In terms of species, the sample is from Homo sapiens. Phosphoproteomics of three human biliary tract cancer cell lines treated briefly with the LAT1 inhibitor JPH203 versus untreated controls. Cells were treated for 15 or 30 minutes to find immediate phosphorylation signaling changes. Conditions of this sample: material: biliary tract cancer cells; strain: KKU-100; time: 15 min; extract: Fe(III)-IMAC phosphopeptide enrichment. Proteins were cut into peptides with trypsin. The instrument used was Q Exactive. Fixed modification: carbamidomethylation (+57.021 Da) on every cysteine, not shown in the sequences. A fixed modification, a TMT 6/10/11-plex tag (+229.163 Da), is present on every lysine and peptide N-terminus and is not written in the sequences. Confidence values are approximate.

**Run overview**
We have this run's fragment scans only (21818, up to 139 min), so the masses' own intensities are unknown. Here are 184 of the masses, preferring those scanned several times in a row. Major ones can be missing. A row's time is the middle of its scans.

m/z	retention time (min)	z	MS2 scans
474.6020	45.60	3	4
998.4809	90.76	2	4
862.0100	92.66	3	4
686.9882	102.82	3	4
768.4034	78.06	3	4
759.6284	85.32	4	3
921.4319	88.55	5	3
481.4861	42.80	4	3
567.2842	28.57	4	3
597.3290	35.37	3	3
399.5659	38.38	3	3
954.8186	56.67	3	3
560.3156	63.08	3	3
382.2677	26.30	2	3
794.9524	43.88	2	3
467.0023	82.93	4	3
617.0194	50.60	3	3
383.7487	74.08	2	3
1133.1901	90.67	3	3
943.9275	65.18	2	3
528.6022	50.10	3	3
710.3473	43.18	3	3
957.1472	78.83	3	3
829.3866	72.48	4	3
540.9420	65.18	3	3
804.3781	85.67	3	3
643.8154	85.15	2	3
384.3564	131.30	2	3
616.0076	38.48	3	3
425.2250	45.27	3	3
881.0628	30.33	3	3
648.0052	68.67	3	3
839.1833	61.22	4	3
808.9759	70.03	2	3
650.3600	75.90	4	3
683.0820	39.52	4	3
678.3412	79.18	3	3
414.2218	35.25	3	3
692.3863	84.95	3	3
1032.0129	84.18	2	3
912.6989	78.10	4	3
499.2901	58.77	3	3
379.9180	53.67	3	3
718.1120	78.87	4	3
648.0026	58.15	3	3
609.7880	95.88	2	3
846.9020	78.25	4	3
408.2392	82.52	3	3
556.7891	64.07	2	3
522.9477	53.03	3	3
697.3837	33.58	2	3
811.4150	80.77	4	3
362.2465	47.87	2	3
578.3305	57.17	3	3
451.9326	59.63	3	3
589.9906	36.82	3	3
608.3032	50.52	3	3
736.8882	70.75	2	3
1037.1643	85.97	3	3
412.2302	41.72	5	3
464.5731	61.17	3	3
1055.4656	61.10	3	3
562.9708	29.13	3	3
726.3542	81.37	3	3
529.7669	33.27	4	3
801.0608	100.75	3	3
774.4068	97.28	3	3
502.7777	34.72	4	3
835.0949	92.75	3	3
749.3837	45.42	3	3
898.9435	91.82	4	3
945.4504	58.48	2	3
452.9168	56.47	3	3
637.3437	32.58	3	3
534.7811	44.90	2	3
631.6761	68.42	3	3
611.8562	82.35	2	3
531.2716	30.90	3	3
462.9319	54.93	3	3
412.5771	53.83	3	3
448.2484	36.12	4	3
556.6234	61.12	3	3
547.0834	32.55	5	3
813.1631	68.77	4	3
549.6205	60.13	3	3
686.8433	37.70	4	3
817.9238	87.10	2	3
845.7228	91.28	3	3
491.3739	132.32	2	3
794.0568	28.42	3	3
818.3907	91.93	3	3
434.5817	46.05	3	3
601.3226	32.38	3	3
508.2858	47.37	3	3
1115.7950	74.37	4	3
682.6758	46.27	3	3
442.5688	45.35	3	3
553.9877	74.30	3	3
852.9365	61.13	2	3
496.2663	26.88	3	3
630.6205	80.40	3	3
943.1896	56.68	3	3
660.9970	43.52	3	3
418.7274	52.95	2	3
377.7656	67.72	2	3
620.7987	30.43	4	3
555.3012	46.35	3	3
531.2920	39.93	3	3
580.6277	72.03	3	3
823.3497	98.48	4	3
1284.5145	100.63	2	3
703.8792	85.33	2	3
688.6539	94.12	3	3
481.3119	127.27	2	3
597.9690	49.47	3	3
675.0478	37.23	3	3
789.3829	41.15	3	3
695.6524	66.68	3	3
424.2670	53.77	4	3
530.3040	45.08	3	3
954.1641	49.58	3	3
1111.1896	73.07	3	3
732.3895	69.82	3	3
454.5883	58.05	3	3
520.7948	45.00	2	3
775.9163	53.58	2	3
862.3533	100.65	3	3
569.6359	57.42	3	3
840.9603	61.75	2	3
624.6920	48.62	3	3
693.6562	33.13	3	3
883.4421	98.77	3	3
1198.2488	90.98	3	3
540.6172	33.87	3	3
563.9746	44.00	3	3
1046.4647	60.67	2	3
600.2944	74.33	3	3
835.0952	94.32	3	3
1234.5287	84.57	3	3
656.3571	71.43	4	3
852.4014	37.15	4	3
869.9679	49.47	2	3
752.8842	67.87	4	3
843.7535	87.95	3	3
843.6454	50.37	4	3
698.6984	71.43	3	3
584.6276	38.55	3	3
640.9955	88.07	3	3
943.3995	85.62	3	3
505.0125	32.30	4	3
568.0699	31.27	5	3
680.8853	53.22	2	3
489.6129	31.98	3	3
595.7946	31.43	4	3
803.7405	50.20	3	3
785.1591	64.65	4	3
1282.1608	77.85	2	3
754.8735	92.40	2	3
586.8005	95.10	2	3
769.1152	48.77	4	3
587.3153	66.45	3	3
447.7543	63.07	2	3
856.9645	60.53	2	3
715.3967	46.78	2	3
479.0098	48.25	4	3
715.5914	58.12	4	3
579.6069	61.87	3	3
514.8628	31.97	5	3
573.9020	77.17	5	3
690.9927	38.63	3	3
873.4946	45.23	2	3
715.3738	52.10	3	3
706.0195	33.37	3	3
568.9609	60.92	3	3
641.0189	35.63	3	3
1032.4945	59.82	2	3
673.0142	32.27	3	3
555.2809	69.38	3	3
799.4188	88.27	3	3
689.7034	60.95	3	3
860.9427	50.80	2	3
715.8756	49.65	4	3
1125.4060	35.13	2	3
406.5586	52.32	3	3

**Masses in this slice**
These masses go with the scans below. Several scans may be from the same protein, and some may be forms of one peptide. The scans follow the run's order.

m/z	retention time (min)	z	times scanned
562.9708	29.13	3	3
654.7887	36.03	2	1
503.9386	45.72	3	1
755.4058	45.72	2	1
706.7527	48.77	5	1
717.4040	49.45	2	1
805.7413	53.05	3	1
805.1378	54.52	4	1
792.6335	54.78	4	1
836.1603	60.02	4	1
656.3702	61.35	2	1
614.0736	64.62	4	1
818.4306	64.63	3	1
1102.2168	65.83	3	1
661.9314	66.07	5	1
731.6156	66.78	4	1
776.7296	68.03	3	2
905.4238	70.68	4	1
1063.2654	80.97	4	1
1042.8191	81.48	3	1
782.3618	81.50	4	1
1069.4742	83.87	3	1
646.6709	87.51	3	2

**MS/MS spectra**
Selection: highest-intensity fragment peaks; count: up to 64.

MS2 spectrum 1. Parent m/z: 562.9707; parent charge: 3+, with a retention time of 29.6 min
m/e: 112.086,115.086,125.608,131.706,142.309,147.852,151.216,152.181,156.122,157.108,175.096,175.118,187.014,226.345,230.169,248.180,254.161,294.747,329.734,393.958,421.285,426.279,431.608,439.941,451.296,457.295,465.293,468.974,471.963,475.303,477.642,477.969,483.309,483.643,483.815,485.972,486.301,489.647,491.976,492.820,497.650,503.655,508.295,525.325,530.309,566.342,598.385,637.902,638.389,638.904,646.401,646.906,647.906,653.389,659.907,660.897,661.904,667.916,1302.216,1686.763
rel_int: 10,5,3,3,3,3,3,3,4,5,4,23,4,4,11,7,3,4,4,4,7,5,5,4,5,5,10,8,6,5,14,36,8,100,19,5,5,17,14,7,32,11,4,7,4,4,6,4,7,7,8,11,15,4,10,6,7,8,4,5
Proposed peptides: not identified

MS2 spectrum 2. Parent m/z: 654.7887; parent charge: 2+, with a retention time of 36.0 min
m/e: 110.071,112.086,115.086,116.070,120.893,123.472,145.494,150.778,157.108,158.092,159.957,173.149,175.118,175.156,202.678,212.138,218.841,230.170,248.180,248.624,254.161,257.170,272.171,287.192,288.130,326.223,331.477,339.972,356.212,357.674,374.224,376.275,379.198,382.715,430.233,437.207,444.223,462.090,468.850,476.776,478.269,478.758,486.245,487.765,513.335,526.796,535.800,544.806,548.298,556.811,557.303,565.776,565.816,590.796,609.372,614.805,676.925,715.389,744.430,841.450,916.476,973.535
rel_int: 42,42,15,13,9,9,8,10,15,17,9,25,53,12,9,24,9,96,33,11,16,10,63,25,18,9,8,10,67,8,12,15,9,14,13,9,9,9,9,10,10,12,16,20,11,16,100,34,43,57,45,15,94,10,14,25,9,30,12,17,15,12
Proposed peptides:
1) GS(ph)PRYS(ph)PR (prob. 60%)
2) GSPRY(ph)S(ph)PR (prob. 30%)
From: Serine/arginine-rich splicing factor 1 (SRSF1, Q07955)
Labelled peaks, taking the likeliest candidate:
112.086,Imm-R-NH3
157.108,y1-H2O
158.092,y1-NH3
175.118,y1
230.170,tag ion
254.161,y2-H2O
272.171,y2
287.192,b1
356.212,b2-H3PO4
609.372,b4-H3PO4

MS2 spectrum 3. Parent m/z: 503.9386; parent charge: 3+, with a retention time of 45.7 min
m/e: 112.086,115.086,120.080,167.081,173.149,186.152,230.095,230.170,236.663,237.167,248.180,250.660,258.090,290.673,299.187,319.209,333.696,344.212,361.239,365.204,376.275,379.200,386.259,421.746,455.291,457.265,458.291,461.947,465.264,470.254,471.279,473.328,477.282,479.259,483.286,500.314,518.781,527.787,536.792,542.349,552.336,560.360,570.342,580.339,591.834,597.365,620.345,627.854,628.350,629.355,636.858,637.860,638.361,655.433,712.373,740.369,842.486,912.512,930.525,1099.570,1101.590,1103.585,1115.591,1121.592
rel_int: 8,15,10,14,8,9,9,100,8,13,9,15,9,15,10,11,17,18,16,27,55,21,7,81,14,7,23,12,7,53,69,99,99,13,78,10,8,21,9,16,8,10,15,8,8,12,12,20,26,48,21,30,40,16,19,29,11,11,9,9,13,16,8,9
Proposed peptides:
1) NRPCLS(ph)PK (prob. 99%)
From: Microtubule-associated protein tau (MAPT, P10636)
Labelled peaks:
112.086,Imm-R-NH3
230.170,tag ion
237.167,y2^2
250.660,b2^2
290.673,b3-NH3^2
299.187,b3^2
344.212,b1
376.275,y1
379.200,b4^2
470.254,b6-H3PO4^2
471.279,precursor-H3PO4^3
473.328,y2
483.286,b2-NH3
500.314,b2
518.781,b7-H3PO4^2
542.349,y3-H3PO4
580.339,b3-NH3
597.365,b3
655.433,y4-H3PO4
740.369,b4-NH3
912.512,y6-H3PO4

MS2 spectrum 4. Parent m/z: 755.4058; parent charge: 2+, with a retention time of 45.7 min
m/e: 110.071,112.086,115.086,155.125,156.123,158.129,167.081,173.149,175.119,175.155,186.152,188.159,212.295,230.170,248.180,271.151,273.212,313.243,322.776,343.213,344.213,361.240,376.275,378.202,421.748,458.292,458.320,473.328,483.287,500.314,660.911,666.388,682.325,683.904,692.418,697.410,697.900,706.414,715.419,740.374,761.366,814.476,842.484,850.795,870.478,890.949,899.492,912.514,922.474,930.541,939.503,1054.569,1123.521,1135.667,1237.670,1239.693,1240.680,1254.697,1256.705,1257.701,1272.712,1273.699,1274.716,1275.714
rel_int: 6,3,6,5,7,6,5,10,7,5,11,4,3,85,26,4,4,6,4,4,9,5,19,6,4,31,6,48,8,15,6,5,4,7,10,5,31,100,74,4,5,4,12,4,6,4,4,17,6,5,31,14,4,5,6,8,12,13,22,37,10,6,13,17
Same neutral mass as scan 3, at another charge and at about the same time. Recurring here: scan 3's b1, b2, y1 and y2.
Proposed peptides:
1) NRPCLS(ph)PK (prob. 99%)
From: Microtubule-associated protein tau (MAPT, P10636)
Labelled peaks:
112.086,Imm-R-NH3
230.170,tag ion
344.213,b1
376.275,y1
473.328,y2
483.287,b2-NH3
500.314,b2
706.414,precursor-H3PO4^2
740.374,b4-NH3
842.484,a5
870.478,b5
912.514,y6-H3PO4
939.503,b6-H3PO4

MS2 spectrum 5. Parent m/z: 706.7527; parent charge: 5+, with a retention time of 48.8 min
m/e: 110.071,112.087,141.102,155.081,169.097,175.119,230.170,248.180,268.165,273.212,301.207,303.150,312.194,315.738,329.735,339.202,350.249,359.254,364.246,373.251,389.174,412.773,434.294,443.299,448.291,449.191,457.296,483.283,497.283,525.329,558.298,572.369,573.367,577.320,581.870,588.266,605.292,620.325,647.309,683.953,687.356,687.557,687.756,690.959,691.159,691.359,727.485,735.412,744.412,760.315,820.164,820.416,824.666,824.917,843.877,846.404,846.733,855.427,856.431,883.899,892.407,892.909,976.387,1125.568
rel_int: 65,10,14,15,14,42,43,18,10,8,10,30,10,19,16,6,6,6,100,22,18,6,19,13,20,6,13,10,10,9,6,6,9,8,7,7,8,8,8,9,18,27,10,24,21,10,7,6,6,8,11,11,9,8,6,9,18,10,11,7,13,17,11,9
Proposed peptides:
1) AKS(ph)PAPGLASGDRPPSVSSVHSEGDCNRR (prob. 90%)
From: Nuclear receptor corepressor 2 (NCOR2, Q9Y618)
Labelled peaks:
110.071,Imm-H
112.087,Imm-R-NH3
141.102,int(PA-CO)
155.081,int(PG)
169.097,int(PA)
175.119,y1
230.170,tag ion
268.165,int(PGL)
273.212,a1
301.207,b1
303.150,y4^2
329.735,b2^2
339.202,int(APGL)
364.246,b3-H3PO4^2
389.174,y6^2
412.773,b4-H3PO4^2
448.291,b5-H3PO4^2
497.283,b5^2
525.329,b7-H3PO4^2
581.870,b8-H3PO4^2
588.266,y4-NH3
605.292,y4
647.309,y17^3
727.485,b3-H3PO4
760.315,y6-NH3
843.877,y15^2
846.404,y24^3
846.733,y24^3 13C
883.899,y16-NH3^2
892.407,y16^2
892.909,y16^2 13C
976.387,y8-NH3

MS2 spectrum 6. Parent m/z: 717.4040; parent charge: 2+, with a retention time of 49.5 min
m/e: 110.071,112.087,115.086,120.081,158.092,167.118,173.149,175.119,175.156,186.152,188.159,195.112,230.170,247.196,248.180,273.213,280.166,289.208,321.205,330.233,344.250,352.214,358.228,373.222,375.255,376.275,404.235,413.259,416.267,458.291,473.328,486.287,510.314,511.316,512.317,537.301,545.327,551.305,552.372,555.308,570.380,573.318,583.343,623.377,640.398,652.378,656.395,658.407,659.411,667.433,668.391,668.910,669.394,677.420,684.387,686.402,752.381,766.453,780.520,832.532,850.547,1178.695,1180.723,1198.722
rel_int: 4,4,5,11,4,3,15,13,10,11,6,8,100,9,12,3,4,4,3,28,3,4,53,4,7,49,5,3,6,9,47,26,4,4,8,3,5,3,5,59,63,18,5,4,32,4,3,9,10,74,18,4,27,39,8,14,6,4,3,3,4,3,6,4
Proposed peptides: none found

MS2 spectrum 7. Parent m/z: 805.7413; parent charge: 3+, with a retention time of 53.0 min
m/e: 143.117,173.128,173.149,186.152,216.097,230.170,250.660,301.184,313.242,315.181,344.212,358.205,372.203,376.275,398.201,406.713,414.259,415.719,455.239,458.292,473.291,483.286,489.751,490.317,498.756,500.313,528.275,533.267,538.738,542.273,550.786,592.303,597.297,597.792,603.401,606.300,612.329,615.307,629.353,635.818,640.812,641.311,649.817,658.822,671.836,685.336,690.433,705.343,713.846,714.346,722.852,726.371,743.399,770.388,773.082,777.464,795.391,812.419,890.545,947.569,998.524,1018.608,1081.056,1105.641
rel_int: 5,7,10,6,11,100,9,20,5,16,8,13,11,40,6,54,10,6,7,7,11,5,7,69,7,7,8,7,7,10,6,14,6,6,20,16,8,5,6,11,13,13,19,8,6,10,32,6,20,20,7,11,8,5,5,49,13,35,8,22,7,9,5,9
Proposed peptides:
1) NRENS(ph)PSSQSAGLSSINK at M+1 (prob. 99%)
From: Zinc finger protein 106 (ZNF106, Q9H2Y7)
Labelled peaks:
216.097,int(SQ)
230.170,tag ion
250.660,b2^2
315.181,b3^2
344.212,b1
372.203,b4^2
376.275,y1
406.713,b5-H3PO4^2
455.239,b6-H3PO4^2
473.291,y2-NH3
483.286,b2-NH3
490.317,y2
498.756,b7-H3PO4^2
500.313,b2
538.738,b7-H2O^2
542.273,b8-H3PO4^2
603.401,y3
606.300,b9-H3PO4^2
612.329,b3-NH3
629.353,b3
649.817,b10-H3PO4^2
685.336,b11-H3PO4^2
690.433,y4
713.846,b12-H3PO4^2
714.346,b12-H3PO4^2 13C
726.371,b4-NH3
743.399,b4
770.388,b13-H3PO4^2
777.464,y5
812.419,b5-H3PO4
890.545,y6
947.569,y7
1018.608,y8
1105.641,y9

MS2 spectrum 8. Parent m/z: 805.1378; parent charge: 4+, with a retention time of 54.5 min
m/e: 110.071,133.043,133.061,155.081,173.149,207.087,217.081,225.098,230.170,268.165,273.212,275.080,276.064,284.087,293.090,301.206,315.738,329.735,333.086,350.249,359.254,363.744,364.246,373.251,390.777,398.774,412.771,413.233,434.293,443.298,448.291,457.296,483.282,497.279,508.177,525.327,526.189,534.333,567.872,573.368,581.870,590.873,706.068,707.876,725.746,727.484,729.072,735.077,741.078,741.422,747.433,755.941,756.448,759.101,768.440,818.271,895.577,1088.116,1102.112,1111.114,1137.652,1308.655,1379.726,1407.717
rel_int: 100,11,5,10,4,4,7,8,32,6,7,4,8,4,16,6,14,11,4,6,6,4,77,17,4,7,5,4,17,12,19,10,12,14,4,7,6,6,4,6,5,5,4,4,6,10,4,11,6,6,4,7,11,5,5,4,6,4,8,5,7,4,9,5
Relative to scan 5, this peptide measures about 312.21 Da lighter. Recurring here: scan 5's b1, b2^2 and b5^2. Shifted by that mass: scan 5's y4 to 293.090 (y2 here).
Proposed peptides:
1) AKS(ph)PAPGLASGDRPPSVSSVHSEGDCN (prob. 90%)
From: Nuclear receptor corepressor 2 (NCOR2, Q9Y618)
Labelled peaks:
110.071,Imm-H
133.043,Imm-C(cam)
133.061,y1
155.081,int(PG)
207.087,int(HS-H2O)
217.081,int(SE)
225.098,int(HS)
230.170,tag ion
268.165,int(PGL)
273.212,a1
275.080,y2-H2O
276.064,y2-NH3
293.090,y2
301.206,b1
329.735,b2^2
333.086,int(GDC)
364.246,b3-H3PO4^2
412.771,b4-H3PO4^2
413.233,b3^2
448.291,b5-H3PO4^2
497.279,b5^2
525.327,b7-H3PO4^2
581.870,b8-H3PO4^2
727.484,b3-H3PO4
818.271,y7
895.577,b5-H3PO4
1102.112,b19-H3PO4^2

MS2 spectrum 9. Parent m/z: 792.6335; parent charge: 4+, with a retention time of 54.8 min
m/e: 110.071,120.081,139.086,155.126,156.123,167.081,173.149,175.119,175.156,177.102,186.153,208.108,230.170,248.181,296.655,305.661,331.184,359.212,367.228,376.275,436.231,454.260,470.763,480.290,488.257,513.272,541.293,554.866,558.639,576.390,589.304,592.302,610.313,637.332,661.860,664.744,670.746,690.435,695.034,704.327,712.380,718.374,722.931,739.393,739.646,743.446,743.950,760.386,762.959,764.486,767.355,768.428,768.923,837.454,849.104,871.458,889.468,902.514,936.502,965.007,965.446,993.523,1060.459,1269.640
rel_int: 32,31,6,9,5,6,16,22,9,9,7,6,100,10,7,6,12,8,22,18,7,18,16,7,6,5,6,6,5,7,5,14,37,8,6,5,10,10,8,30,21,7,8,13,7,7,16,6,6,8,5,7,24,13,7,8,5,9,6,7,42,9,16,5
Proposed peptides:
1) HSSS(ph)PLS(ph)PGGPTHLTKPTTTSSSER (prob. 98%)
From: Nuclear receptor corepressor 2 (NCOR2, Q9Y618)
Labelled peaks:
110.071,Imm-H
175.119,y1
230.170,tag ion
305.661,b4-H3PO4^2
367.228,b1
454.260,b2
541.293,b3
558.639,y13^3
610.313,b4-H3PO4
661.860,y10^2
695.034,y18^3
712.380,y11^2
767.355,y7
768.923,y12^2
837.454,y13^2
936.502,y15^2
965.007,y16^2
965.446,y9
993.523,y17^2

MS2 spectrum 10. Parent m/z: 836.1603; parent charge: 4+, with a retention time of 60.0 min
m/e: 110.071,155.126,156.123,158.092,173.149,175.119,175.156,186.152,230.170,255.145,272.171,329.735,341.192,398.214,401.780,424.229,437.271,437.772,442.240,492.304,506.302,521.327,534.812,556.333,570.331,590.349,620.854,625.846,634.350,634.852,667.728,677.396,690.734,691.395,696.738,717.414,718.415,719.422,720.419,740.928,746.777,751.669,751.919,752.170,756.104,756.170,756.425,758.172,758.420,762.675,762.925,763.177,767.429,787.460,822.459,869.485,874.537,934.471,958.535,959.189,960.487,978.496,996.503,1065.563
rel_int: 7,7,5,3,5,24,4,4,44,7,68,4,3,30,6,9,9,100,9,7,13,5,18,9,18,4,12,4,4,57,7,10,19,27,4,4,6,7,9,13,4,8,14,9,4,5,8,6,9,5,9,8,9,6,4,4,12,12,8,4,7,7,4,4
Proposed peptides:
1) AKTDHGAEIVYKS(ph)PVVS(ph)GDTS(ph)PR (prob. 50%)
2) AKTDHGAEIVY(ph)KS(ph)PVVSGDTS(ph)PR (prob. 45%)
From: Microtubule-associated protein tau (MAPT, P10636)
Labelled peaks, taking the likeliest candidate:
110.071,Imm-H
158.092,y1-NH3
175.119,y1
230.170,tag ion
255.145,y2-NH3
272.171,y2
329.735,b2^2
341.192,y3-H3PO4
437.772,b4^2
442.240,y4-H3PO4
506.302,b5^2
521.327,int(YK)
534.812,b6^2
570.331,b7^2
625.846,b8-H2O^2
634.852,b8^2
667.728,b12^3
691.395,b9^2
740.928,b10^2
822.459,b11^2
874.537,b4

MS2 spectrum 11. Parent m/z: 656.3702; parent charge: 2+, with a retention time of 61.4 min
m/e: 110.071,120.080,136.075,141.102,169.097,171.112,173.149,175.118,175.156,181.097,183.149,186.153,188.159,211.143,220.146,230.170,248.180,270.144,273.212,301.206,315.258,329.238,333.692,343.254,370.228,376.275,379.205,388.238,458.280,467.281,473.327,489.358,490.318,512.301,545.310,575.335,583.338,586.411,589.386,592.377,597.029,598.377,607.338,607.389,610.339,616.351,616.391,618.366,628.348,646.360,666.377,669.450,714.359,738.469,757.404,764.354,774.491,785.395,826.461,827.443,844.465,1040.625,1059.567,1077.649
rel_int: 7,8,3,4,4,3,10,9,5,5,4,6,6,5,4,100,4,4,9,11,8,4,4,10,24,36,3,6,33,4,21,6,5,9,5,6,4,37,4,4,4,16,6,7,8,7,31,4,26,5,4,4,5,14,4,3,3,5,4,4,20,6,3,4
Proposed peptides:
1) LDST(ph)PLK (prob. 99%)
From: Katanin p60 ATPase-containing subunit A1 (KATNA1, O75449)
Labelled peaks:
230.170,tag ion
315.258,a1
343.254,b1
376.275,y1
458.280,b2
489.358,y2
545.310,b3
586.411,y3
628.348,b4-H3PO4
669.450,y4-H3PO4

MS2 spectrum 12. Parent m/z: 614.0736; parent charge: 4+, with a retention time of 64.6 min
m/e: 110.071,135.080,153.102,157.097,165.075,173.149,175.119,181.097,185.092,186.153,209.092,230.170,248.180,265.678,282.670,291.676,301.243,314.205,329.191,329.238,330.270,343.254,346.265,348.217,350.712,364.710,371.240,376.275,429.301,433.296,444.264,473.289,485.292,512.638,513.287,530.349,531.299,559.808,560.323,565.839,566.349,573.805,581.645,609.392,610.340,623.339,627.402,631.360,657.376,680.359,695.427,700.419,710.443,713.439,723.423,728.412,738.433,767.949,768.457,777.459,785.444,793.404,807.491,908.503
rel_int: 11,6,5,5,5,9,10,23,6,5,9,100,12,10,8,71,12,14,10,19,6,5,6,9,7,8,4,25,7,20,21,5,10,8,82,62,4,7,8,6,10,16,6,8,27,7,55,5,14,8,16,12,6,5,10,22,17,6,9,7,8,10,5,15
Proposed peptides:
1) VDS(ph)PLPSDKAPT(ph)PPGK (prob. 80%)
2) VDS(ph)PLPS(ph)DKAPTPPGK (prob. 15%)
From: Transmembrane protein 115 (TMEM115, Q12893)
Labelled peaks, taking the likeliest candidate:
230.170,tag ion
265.678,y3^2
301.243,a1
314.205,y4^2
329.238,b1
376.275,y1
433.296,y2
444.264,b2
513.287,b3-H3PO4
530.349,y3
560.323,int(SDK)
609.392,y4-H2O
610.340,b4-H3PO4
627.402,y4
631.360,int(SDKA)
657.376,int(PSDK)
710.443,y5-H3PO4
723.423,b5-H3PO4
728.412,int(PSDKA)
767.949,y11-H3PO4^2
768.457,y11-H3PO4^2 13C
807.491,y6-H3PO4

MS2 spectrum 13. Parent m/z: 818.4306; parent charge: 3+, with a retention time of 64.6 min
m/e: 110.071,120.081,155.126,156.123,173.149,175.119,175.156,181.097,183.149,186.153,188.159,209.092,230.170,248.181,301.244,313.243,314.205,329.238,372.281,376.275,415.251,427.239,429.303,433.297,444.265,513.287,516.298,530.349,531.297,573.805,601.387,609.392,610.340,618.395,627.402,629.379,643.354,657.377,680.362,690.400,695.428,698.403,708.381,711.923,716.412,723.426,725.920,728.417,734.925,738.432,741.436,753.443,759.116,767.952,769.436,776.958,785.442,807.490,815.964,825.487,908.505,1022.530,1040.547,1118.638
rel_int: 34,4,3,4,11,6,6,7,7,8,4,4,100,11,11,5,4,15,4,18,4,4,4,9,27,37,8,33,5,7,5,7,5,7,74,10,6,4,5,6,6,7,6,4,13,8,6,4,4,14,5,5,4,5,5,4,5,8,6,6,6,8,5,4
Proposed peptides:
1) VDS(ph)PLPSDKAPT(ph)PPGK (prob. 85%)
2) VDSPLPS(ph)DKAPT(ph)PPGK (prob. 15%)
From: Transmembrane protein 115 (TMEM115, Q12893)
Labelled peaks, taking the likeliest candidate:
230.170,tag ion
301.244,a1
314.205,y4^2
329.238,b1
376.275,y1
429.303,int(KA)
433.297,y2
444.265,b2
513.287,b3-H3PO4
530.349,y3
609.392,y4-H2O
610.340,b4-H3PO4
618.395,y8-H3PO4^2
627.402,y4
657.377,int(PSDK)
690.400,b9-H3PO4^2
723.426,b5-H3PO4
725.920,b10-H3PO4^2
728.417,int(PSDKA)
767.952,y11-H3PO4^2
807.490,y6-H3PO4
1022.530,b8-H3PO4

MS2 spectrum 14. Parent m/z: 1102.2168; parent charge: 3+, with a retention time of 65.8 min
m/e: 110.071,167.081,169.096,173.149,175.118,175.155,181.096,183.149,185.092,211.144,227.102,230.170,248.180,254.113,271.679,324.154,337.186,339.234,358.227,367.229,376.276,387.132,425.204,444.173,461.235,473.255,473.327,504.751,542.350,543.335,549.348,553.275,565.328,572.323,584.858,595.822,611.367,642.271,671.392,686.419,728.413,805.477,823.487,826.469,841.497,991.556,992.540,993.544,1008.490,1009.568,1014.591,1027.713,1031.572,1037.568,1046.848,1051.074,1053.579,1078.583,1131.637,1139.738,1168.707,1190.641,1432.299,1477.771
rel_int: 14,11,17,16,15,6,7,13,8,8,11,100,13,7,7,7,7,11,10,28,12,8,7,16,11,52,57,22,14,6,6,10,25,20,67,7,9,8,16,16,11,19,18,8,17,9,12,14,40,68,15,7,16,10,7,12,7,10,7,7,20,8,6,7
Proposed peptides:
1) HPTPGSSDPLIQPSSPAVCPEPPSS(ph)PK (prob. 85%)
2) something unlisted (prob. 15%)
From: Microtubule-associated protein tau (MAPT, P10636)
Labelled peaks:
110.071,Imm-H
230.170,tag ion
271.679,y3-H3PO4^2
324.154,int(PEP)
339.234,a1
367.229,b1
376.276,y1
387.132,int(CPE)
444.173,int(PGSSD)
461.235,y6^2
473.327,y2
504.751,b8^2
542.350,y3-H3PO4
553.275,b9^2
565.328,b3
823.487,y6-H3PO4
1008.490,b8

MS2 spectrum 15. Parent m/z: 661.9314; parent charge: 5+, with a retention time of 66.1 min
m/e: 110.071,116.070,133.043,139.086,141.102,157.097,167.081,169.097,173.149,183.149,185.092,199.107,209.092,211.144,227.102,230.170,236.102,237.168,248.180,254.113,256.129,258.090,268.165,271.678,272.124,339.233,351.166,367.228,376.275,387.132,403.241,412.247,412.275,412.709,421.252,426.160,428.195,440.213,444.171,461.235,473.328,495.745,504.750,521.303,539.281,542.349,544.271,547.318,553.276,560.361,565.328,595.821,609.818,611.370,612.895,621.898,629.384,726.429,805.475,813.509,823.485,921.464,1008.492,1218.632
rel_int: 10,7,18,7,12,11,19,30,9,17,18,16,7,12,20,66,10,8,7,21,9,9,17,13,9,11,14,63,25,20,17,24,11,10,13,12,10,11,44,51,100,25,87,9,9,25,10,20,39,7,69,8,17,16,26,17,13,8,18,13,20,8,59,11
Proposed peptides:
1) HPTPGSSDPLIQPSSPAVCPEPPSS(ph)PK at M+1 (prob. 85%)
2) HPTPGSSDPLIQPSSPAVCPEPPS(ph)SPK at M+1 (prob. 5%)
From: Microtubule-associated protein tau (MAPT, P10636)
Labelled peaks, taking the likeliest candidate:
110.071,Imm-H
133.043,Imm-C(cam)
141.102,int(PA-CO)
157.097,int(PS-CO)
167.081,int(PS-H2O)
169.097,int(PA)
183.149,int(PL-CO)
185.092,int(PS)
199.107,int(PT)
209.092,int(PE-H2O)
211.144,int(PL)
227.102,int(PE)
230.170,tag ion
237.168,y2^2
254.113,int(PSS-H2O)
256.129,int(TPG)
258.090,int(CP)
268.165,int(PAV)
271.678,y3-H3PO4^2
272.124,int(PSS)
339.233,a1
367.228,b1
376.275,y1
387.132,int(CPE)
412.247,y6-H3PO4^2
412.709,y5^2
428.195,int(PAVC)
440.213,int(PTPGS)
444.171,int(PGSSD)
461.235,y6^2
473.328,y2
495.745,b8-H2O^2
504.750,b8^2
539.281,int(PSSPAV)
542.349,y3-H3PO4
544.271,b9-H2O^2
547.318,b3-H2O
553.276,b9^2
565.328,b3
609.818,b10^2
629.384,y4-H3PO4
726.429,y5-H3PO4
823.485,y6-H3PO4
921.464,y6
1008.492,b8
1218.632,b10

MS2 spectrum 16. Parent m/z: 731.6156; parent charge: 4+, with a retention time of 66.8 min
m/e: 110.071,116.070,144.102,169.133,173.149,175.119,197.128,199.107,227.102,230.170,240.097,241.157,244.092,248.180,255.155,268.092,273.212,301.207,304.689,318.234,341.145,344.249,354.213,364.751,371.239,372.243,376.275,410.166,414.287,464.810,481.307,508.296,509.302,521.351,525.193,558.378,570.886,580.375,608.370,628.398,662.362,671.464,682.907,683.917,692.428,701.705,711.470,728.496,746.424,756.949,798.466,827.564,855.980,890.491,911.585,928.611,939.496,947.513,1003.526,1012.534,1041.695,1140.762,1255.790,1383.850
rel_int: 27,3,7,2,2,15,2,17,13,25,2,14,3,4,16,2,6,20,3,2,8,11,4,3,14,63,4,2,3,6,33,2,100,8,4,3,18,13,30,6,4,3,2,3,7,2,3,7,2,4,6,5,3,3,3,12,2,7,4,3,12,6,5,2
Proposed peptides:
1) AAHVPENS(ph)DT(ph)EQDVLTVKPVR (prob. 99%)
From: Zinc finger protein 106 (ZNF106, Q9H2Y7)
Labelled peaks:
110.071,Imm-H
169.133,int(VP-CO)
175.119,y1
197.128,int(VP)
199.107,int(PE-CO)
227.102,int(PE)
230.170,tag ion
244.092,int(EN)
255.155,b3^2
273.212,a1
301.207,b1
304.689,b4^2
341.145,int(PEN)
344.249,a2
354.213,y3-NH3
364.751,y4^2
371.239,y3
372.243,b2
414.287,y5^2
464.810,y6^2
481.307,a3
509.302,b3
521.351,y7^2
558.378,int(TVK)
570.886,y8^2
580.375,a4
608.370,b4
628.398,y9^2
671.464,int(LTVK)
683.917,y10-NH3^2
692.428,y10^2
711.470,y4-NH3
728.496,y4
756.949,y11^2
798.466,y12-H3PO4^2
827.564,y5
855.980,y13-H3PO4^2
911.585,y6-NH3
928.611,y6
1041.695,y7
1140.762,y8
1255.790,y9
1383.850,y10

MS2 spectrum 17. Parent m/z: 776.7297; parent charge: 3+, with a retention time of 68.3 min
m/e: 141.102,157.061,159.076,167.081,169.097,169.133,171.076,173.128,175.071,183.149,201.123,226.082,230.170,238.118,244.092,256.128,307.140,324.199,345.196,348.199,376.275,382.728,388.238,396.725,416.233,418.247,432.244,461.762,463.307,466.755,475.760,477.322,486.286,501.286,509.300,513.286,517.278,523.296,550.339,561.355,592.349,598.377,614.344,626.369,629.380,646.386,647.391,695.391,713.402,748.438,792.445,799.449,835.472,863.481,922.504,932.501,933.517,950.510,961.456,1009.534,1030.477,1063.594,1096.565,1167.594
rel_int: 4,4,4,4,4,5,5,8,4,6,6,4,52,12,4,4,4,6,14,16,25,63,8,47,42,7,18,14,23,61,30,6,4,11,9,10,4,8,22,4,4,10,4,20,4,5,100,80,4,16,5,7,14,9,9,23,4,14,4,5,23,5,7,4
Proposed peptides:
1) DAPIS(ph)PASIASSSSTPSSK (prob. 99%)
From: Transducin-like enhancer protein 4 (TLE4, Q04727)
Labelled peaks:
141.102,int(AP-CO)
157.061,int(SS-H2O)
159.076,int(AS)
169.097,int(AP)
173.128,int(SI-CO)
175.071,int(SS)
201.123,int(SI)
230.170,tag ion
238.118,int(PAS-H2O)
256.128,int(PAS)
324.199,y4^2
345.196,b1
376.275,y1
388.238,a2
416.233,b2
463.307,y2
513.286,b3
550.339,y3
598.377,a4
626.369,b4
629.380,y4-H2O
647.391,y4
695.391,b5-H3PO4
748.438,y5
792.445,b6-H3PO4
835.472,y6
863.481,b7-H3PO4
922.504,y7
950.510,b8-H3PO4
961.456,b7
1009.534,y8
1030.477,b8-H2O
1063.594,b9-H3PO4
1096.565,y9
1167.594,y10

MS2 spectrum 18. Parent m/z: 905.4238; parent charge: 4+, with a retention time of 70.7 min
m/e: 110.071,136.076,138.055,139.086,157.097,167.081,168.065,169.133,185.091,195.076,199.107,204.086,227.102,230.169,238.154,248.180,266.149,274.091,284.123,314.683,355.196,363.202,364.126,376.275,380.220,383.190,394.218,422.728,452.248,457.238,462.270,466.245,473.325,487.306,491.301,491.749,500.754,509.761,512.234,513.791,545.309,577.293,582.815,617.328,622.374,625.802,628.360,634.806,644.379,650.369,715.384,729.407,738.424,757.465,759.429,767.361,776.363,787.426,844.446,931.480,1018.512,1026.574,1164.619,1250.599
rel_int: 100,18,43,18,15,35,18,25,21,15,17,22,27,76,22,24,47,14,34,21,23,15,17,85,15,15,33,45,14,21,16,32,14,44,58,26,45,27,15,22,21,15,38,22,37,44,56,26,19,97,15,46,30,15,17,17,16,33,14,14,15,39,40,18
Proposed peptides:
1) SLGYHGSSYS(ph)PEGVEPVSPVSS(ph)PSLTHDK (prob. 40%)
2) SLGYHGSSYS(ph)PEGVEPVS(ph)PVSSPSLTHDK (prob. 35%)
3) SLGYHGSSYS(ph)PEGVEPVSPVS(ph)SPSLTHDK (prob. 10%)
4) something unlisted (prob. 15%)
From: Nuclear receptor corepressor 2 (NCOR2, Q9Y618), if the peptide is right
Labelled peaks, taking the likeliest candidate:
110.071,Imm-H
136.076,Imm-Y
157.097,int(GV)
167.081,int(SP-H2O)
185.091,int(SP)
199.107,int(PE-CO)
227.102,int(PE)
230.169,tag ion
284.123,int(PEG)
314.683,y3^2
376.275,y1
383.190,int(PEGV)
394.218,b5^2
422.728,b6^2
457.238,b7-H2O^2
466.245,b7^2
487.306,b3
491.301,y2
500.754,b8-H2O^2
509.761,b8^2
512.234,int(PEGVE)
513.791,y7^2
622.374,a4
625.802,b10-H3PO4^2
628.360,y3
650.369,b4
729.407,y4
759.429,a5
767.361,b13-H3PO4^2
787.426,b5
844.446,b6
931.480,b7
1018.512,b8
1026.574,y7
1250.599,b10-H3PO4

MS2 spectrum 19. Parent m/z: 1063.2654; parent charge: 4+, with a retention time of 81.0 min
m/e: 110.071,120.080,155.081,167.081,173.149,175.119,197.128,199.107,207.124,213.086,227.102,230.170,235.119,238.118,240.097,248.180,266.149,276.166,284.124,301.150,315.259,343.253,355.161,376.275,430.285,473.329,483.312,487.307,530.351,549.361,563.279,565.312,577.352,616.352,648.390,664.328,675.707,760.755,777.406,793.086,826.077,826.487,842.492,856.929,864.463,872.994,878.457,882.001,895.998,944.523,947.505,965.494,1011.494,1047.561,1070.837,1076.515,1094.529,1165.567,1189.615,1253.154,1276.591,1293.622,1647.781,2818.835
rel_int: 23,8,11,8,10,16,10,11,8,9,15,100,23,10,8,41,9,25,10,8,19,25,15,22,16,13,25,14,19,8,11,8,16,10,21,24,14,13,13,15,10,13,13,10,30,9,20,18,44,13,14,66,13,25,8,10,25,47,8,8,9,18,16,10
Proposed peptides:
1) LSFASETPLEKEPHS(ph)PADQPEQQAESTLTSAETR (prob. 95%)
From: Zinc finger protein 106 (ZNF106, Q9H2Y7)
Labelled peaks:
110.071,Imm-H
120.080,Imm-F
175.119,y1
199.107,int(TP)
207.124,int(PH-CO)
227.102,int(EP)
230.170,tag ion
235.119,int(PH)
276.166,y2
284.124,int(PAD)
315.259,a1
343.253,b1
355.161,int(QPE)
430.285,b2
487.307,int(EK)
549.361,a3
563.279,y5
577.352,b3
616.352,int(EKE)
648.390,b4
664.328,y6
675.707,b14^3
777.406,y7
826.487,int(PLEKE)
864.463,b6
878.457,y8
895.998,b12^2
944.523,b13^2
947.505,b7-H2O
965.494,y9
1047.561,b15-H3PO4^2
1076.515,y10-H2O
1094.529,y10
1165.567,y11
1253.154,b19-H3PO4^2
1276.591,y12-NH3
1293.622,y12
1647.781,y15

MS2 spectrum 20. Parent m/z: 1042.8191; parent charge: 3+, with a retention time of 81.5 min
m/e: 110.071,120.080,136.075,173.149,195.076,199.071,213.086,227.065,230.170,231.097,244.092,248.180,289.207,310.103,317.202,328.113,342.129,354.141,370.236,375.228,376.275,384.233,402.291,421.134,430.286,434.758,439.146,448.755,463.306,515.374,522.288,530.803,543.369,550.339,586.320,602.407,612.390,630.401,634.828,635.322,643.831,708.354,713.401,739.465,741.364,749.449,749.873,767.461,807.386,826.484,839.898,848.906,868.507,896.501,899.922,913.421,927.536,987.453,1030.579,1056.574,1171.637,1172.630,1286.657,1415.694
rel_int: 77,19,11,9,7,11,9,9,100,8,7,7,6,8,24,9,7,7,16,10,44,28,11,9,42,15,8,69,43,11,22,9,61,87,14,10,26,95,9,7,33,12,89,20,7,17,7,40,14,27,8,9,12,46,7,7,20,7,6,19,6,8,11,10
Proposed peptides:
1) SLLSHEFQDETDT(ph)EEETLYSSK (prob. 80%)
2) SLLSHEFQDET(ph)DTEEETLYSSK (prob. 20%)
From: Carboxypeptidase D (CPD, O75976)
Labelled peaks, taking the likeliest candidate:
110.071,Imm-H
120.080,Imm-F
136.075,Imm-Y
213.086,int(ET-H2O)
230.170,tag ion
231.097,int(ET)
244.092,int(QD)
289.207,a1
317.202,b1
354.141,int(SHE)
375.228,b5-H2O^2
376.275,y1
384.233,b5^2
402.291,a2
430.286,b2
448.755,b6^2
463.306,y2
515.374,a3
522.288,b7^2
543.369,b3
550.339,y3
586.320,b8^2
602.407,a4
612.390,b4-H2O
630.401,b4
634.828,b9-H2O^2
635.322,b9-NH3^2
643.831,b9^2
708.354,b10^2
713.401,y4
739.465,a5
749.449,b5-H2O
749.873,b11-H2O^2
767.461,b5
807.386,b12-H2O^2
826.484,y5
868.507,a6
896.501,b6
927.536,y6
1056.574,y7
1171.637,b8
1172.630,b8 13C
1286.657,b9
1415.694,b10

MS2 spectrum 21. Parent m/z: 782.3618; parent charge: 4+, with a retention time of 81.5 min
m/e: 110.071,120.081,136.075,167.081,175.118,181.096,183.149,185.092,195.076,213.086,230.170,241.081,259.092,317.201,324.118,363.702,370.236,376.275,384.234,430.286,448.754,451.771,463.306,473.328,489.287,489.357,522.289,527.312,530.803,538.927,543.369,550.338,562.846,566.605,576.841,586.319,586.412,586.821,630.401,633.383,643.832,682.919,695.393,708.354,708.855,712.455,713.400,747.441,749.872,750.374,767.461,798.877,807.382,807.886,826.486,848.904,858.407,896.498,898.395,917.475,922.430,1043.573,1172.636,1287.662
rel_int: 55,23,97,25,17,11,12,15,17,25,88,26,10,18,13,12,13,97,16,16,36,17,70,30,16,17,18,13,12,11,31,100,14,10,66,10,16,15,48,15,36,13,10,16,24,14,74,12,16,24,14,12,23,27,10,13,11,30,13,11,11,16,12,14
Proposed peptides:
1) SLLSHEFQDETDT(ph)EEETLYSSK (prob. 45%)
2) SLLSHEFQDET(ph)DTEEETLYSSK (prob. 40%)
3) something unlisted (prob. 15%)
From: Carboxypeptidase D (CPD, O75976)
Labelled peaks, taking the likeliest candidate:
110.071,Imm-H
120.081,Imm-F
136.075,Imm-Y
230.170,tag ion
241.081,int(EE-H2O)
259.092,int(EE)
317.201,b1
376.275,y1
384.234,b5^2
430.286,b2
448.754,b6^2
463.306,y2
522.289,b7^2
543.369,b3
550.338,y3
586.319,b8^2
630.401,b4
643.832,b9^2
695.393,y4-H2O
708.354,b10^2
708.855,b10^2 13C
713.400,y4
749.872,b11-H2O^2
750.374,b11-H2O^2 13C
767.461,b5
807.382,b12-H2O^2
807.886,b12-H2O^2 13C
826.486,y5
896.498,b6
922.430,b14-H3PO4^2
1043.573,b7

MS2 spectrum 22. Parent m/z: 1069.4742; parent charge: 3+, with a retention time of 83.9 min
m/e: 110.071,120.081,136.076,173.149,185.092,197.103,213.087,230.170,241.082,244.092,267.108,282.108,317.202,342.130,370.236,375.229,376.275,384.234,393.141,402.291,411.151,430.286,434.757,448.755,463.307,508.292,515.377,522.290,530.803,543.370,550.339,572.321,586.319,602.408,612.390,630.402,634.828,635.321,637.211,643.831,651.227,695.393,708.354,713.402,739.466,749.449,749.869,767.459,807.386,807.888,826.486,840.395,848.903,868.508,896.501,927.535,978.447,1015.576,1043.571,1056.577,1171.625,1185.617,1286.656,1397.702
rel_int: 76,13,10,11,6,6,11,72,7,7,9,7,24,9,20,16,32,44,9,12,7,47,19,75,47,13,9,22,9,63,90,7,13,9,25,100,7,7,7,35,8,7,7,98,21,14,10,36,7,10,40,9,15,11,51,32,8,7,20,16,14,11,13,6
Proposed peptides:
1) SLLSHEFQDET(ph)DT(ph)EEETLYSSK (prob. 99%)
From: Carboxypeptidase D (CPD, O75976)
Labelled peaks:
110.071,Imm-H
120.081,Imm-F
136.076,Imm-Y
230.170,tag ion
244.092,int(QD)
267.108,int(HE)
317.202,b1
375.229,b5-H2O^2
376.275,y1
384.234,b5^2
402.291,a2
430.286,b2
448.755,b6^2
463.307,y2
515.377,a3
522.290,b7^2
543.370,b3
550.339,y3
586.319,b8^2
602.408,a4
612.390,b4-H2O
630.402,b4
634.828,b9-H2O^2
635.321,b9-NH3^2
643.831,b9^2
695.393,y4-H2O
708.354,b10^2
713.402,y4
739.466,a5
749.449,b5-H2O
749.869,b11-H3PO4^2
767.459,b5
807.386,b12-H3PO4^2
807.888,b12-H3PO4^2 13C
826.486,y5
868.508,a6
896.501,b6
927.535,y6
1015.576,a7
1043.571,b7
1056.577,y7
1171.625,b8
1185.617,y8
1286.656,b9

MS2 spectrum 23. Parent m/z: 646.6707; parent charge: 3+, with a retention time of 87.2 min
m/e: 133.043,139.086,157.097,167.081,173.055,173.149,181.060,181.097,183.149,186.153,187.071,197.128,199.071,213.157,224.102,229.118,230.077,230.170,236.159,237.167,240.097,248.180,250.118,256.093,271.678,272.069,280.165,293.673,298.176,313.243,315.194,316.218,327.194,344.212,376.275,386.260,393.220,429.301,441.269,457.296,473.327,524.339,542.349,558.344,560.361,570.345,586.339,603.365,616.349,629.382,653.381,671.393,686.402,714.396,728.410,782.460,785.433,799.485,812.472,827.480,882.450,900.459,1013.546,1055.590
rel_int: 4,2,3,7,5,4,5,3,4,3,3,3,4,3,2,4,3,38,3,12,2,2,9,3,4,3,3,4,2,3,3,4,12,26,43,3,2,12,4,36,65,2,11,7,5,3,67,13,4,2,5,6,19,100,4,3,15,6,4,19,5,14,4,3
Proposed peptides: unidentified

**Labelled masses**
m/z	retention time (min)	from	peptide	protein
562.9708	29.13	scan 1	unknown	-
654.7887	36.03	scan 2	GS(ph)PRYS(ph)PR (site uncertain)	SRSF1
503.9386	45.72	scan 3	NRPCLS(ph)PK	MAPT
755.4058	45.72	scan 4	NRPCLS(ph)PK	MAPT
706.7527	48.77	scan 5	AKS(ph)PAPGLASGDRPPSVSSVHSEGDCNRR	NCOR2
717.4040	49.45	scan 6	unknown	-
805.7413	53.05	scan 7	NRENS(ph)PSSQSAGLSSINK at M+1	ZNF106
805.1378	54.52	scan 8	AKS(ph)PAPGLASGDRPPSVSSVHSEGDCN	NCOR2
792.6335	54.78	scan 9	HSSS(ph)PLS(ph)PGGPTHLTKPTTTSSSER	NCOR2
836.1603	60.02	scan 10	AKTDHGAEIVYKS(ph)PVVS(ph)GDTS(ph)PR (site uncertain)	MAPT
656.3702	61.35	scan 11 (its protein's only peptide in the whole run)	LDST(ph)PLK	KATNA1 (rests on one peptide)
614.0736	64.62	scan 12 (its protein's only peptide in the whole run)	VDS(ph)PLPSDKAPT(ph)PPGK (site uncertain)	TMEM115 (rests on one peptide)
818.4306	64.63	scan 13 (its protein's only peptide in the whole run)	VDS(ph)PLPSDKAPT(ph)PPGK (site uncertain)	TMEM115 (rests on one peptide)
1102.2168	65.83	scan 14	HPTPGSSDPLIQPSSPAVCPEPPSS(ph)PK	MAPT
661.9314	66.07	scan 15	HPTPGSSDPLIQPSSPAVCPEPPSS(ph)PK at M+1 (site uncertain)	MAPT
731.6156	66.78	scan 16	AAHVPENS(ph)DT(ph)EQDVLTVKPVR	ZNF106
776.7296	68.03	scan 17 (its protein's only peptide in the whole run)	DAPIS(ph)PASIASSSSTPSSK	TLE4 (rests on one peptide)
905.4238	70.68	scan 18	SLGYHGSSYS(ph)PEGVEPVSPVSS(ph)PSLTHDK (only a guess)	NCOR2, if the peptide is right
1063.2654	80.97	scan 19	LSFASETPLEKEPHS(ph)PADQPEQQAESTLTSAETR	ZNF106
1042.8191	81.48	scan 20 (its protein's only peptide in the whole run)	SLLSHEFQDETDT(ph)EEETLYSSK (site uncertain)	CPD (rests on one peptide)
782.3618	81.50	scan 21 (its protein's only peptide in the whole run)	SLLSHEFQDETDT(ph)EEETLYSSK (site uncertain)	CPD (rests on one peptide)
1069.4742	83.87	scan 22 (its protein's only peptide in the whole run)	SLLSHEFQDET(ph)DT(ph)EEETLYSSK	CPD (rests on one peptide)
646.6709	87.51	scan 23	unknown	-

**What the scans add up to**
- Scans 3, 4, 10, 14 and 15: 3 peptides of Microtubule-associated protein tau (MAPT, P10636). These scans cover residues 406-440 and 701-723 of its 758 residues.
- Scans 5, 8 and 9: 3 peptides of Nuclear receptor corepressor 2 (NCOR2, Q9Y618). These scans cover residues 1772-1796 and 2411-2439 of its 2514 residues. Scan 18 may belong here too.
- Scans 7, 16 and 19: 3 peptides of Zinc finger protein 106 (ZNF106, Q9H2Y7). These scans cover residues 1275-1292, 1314-1347 and 1363-1383 of its 1883 residues.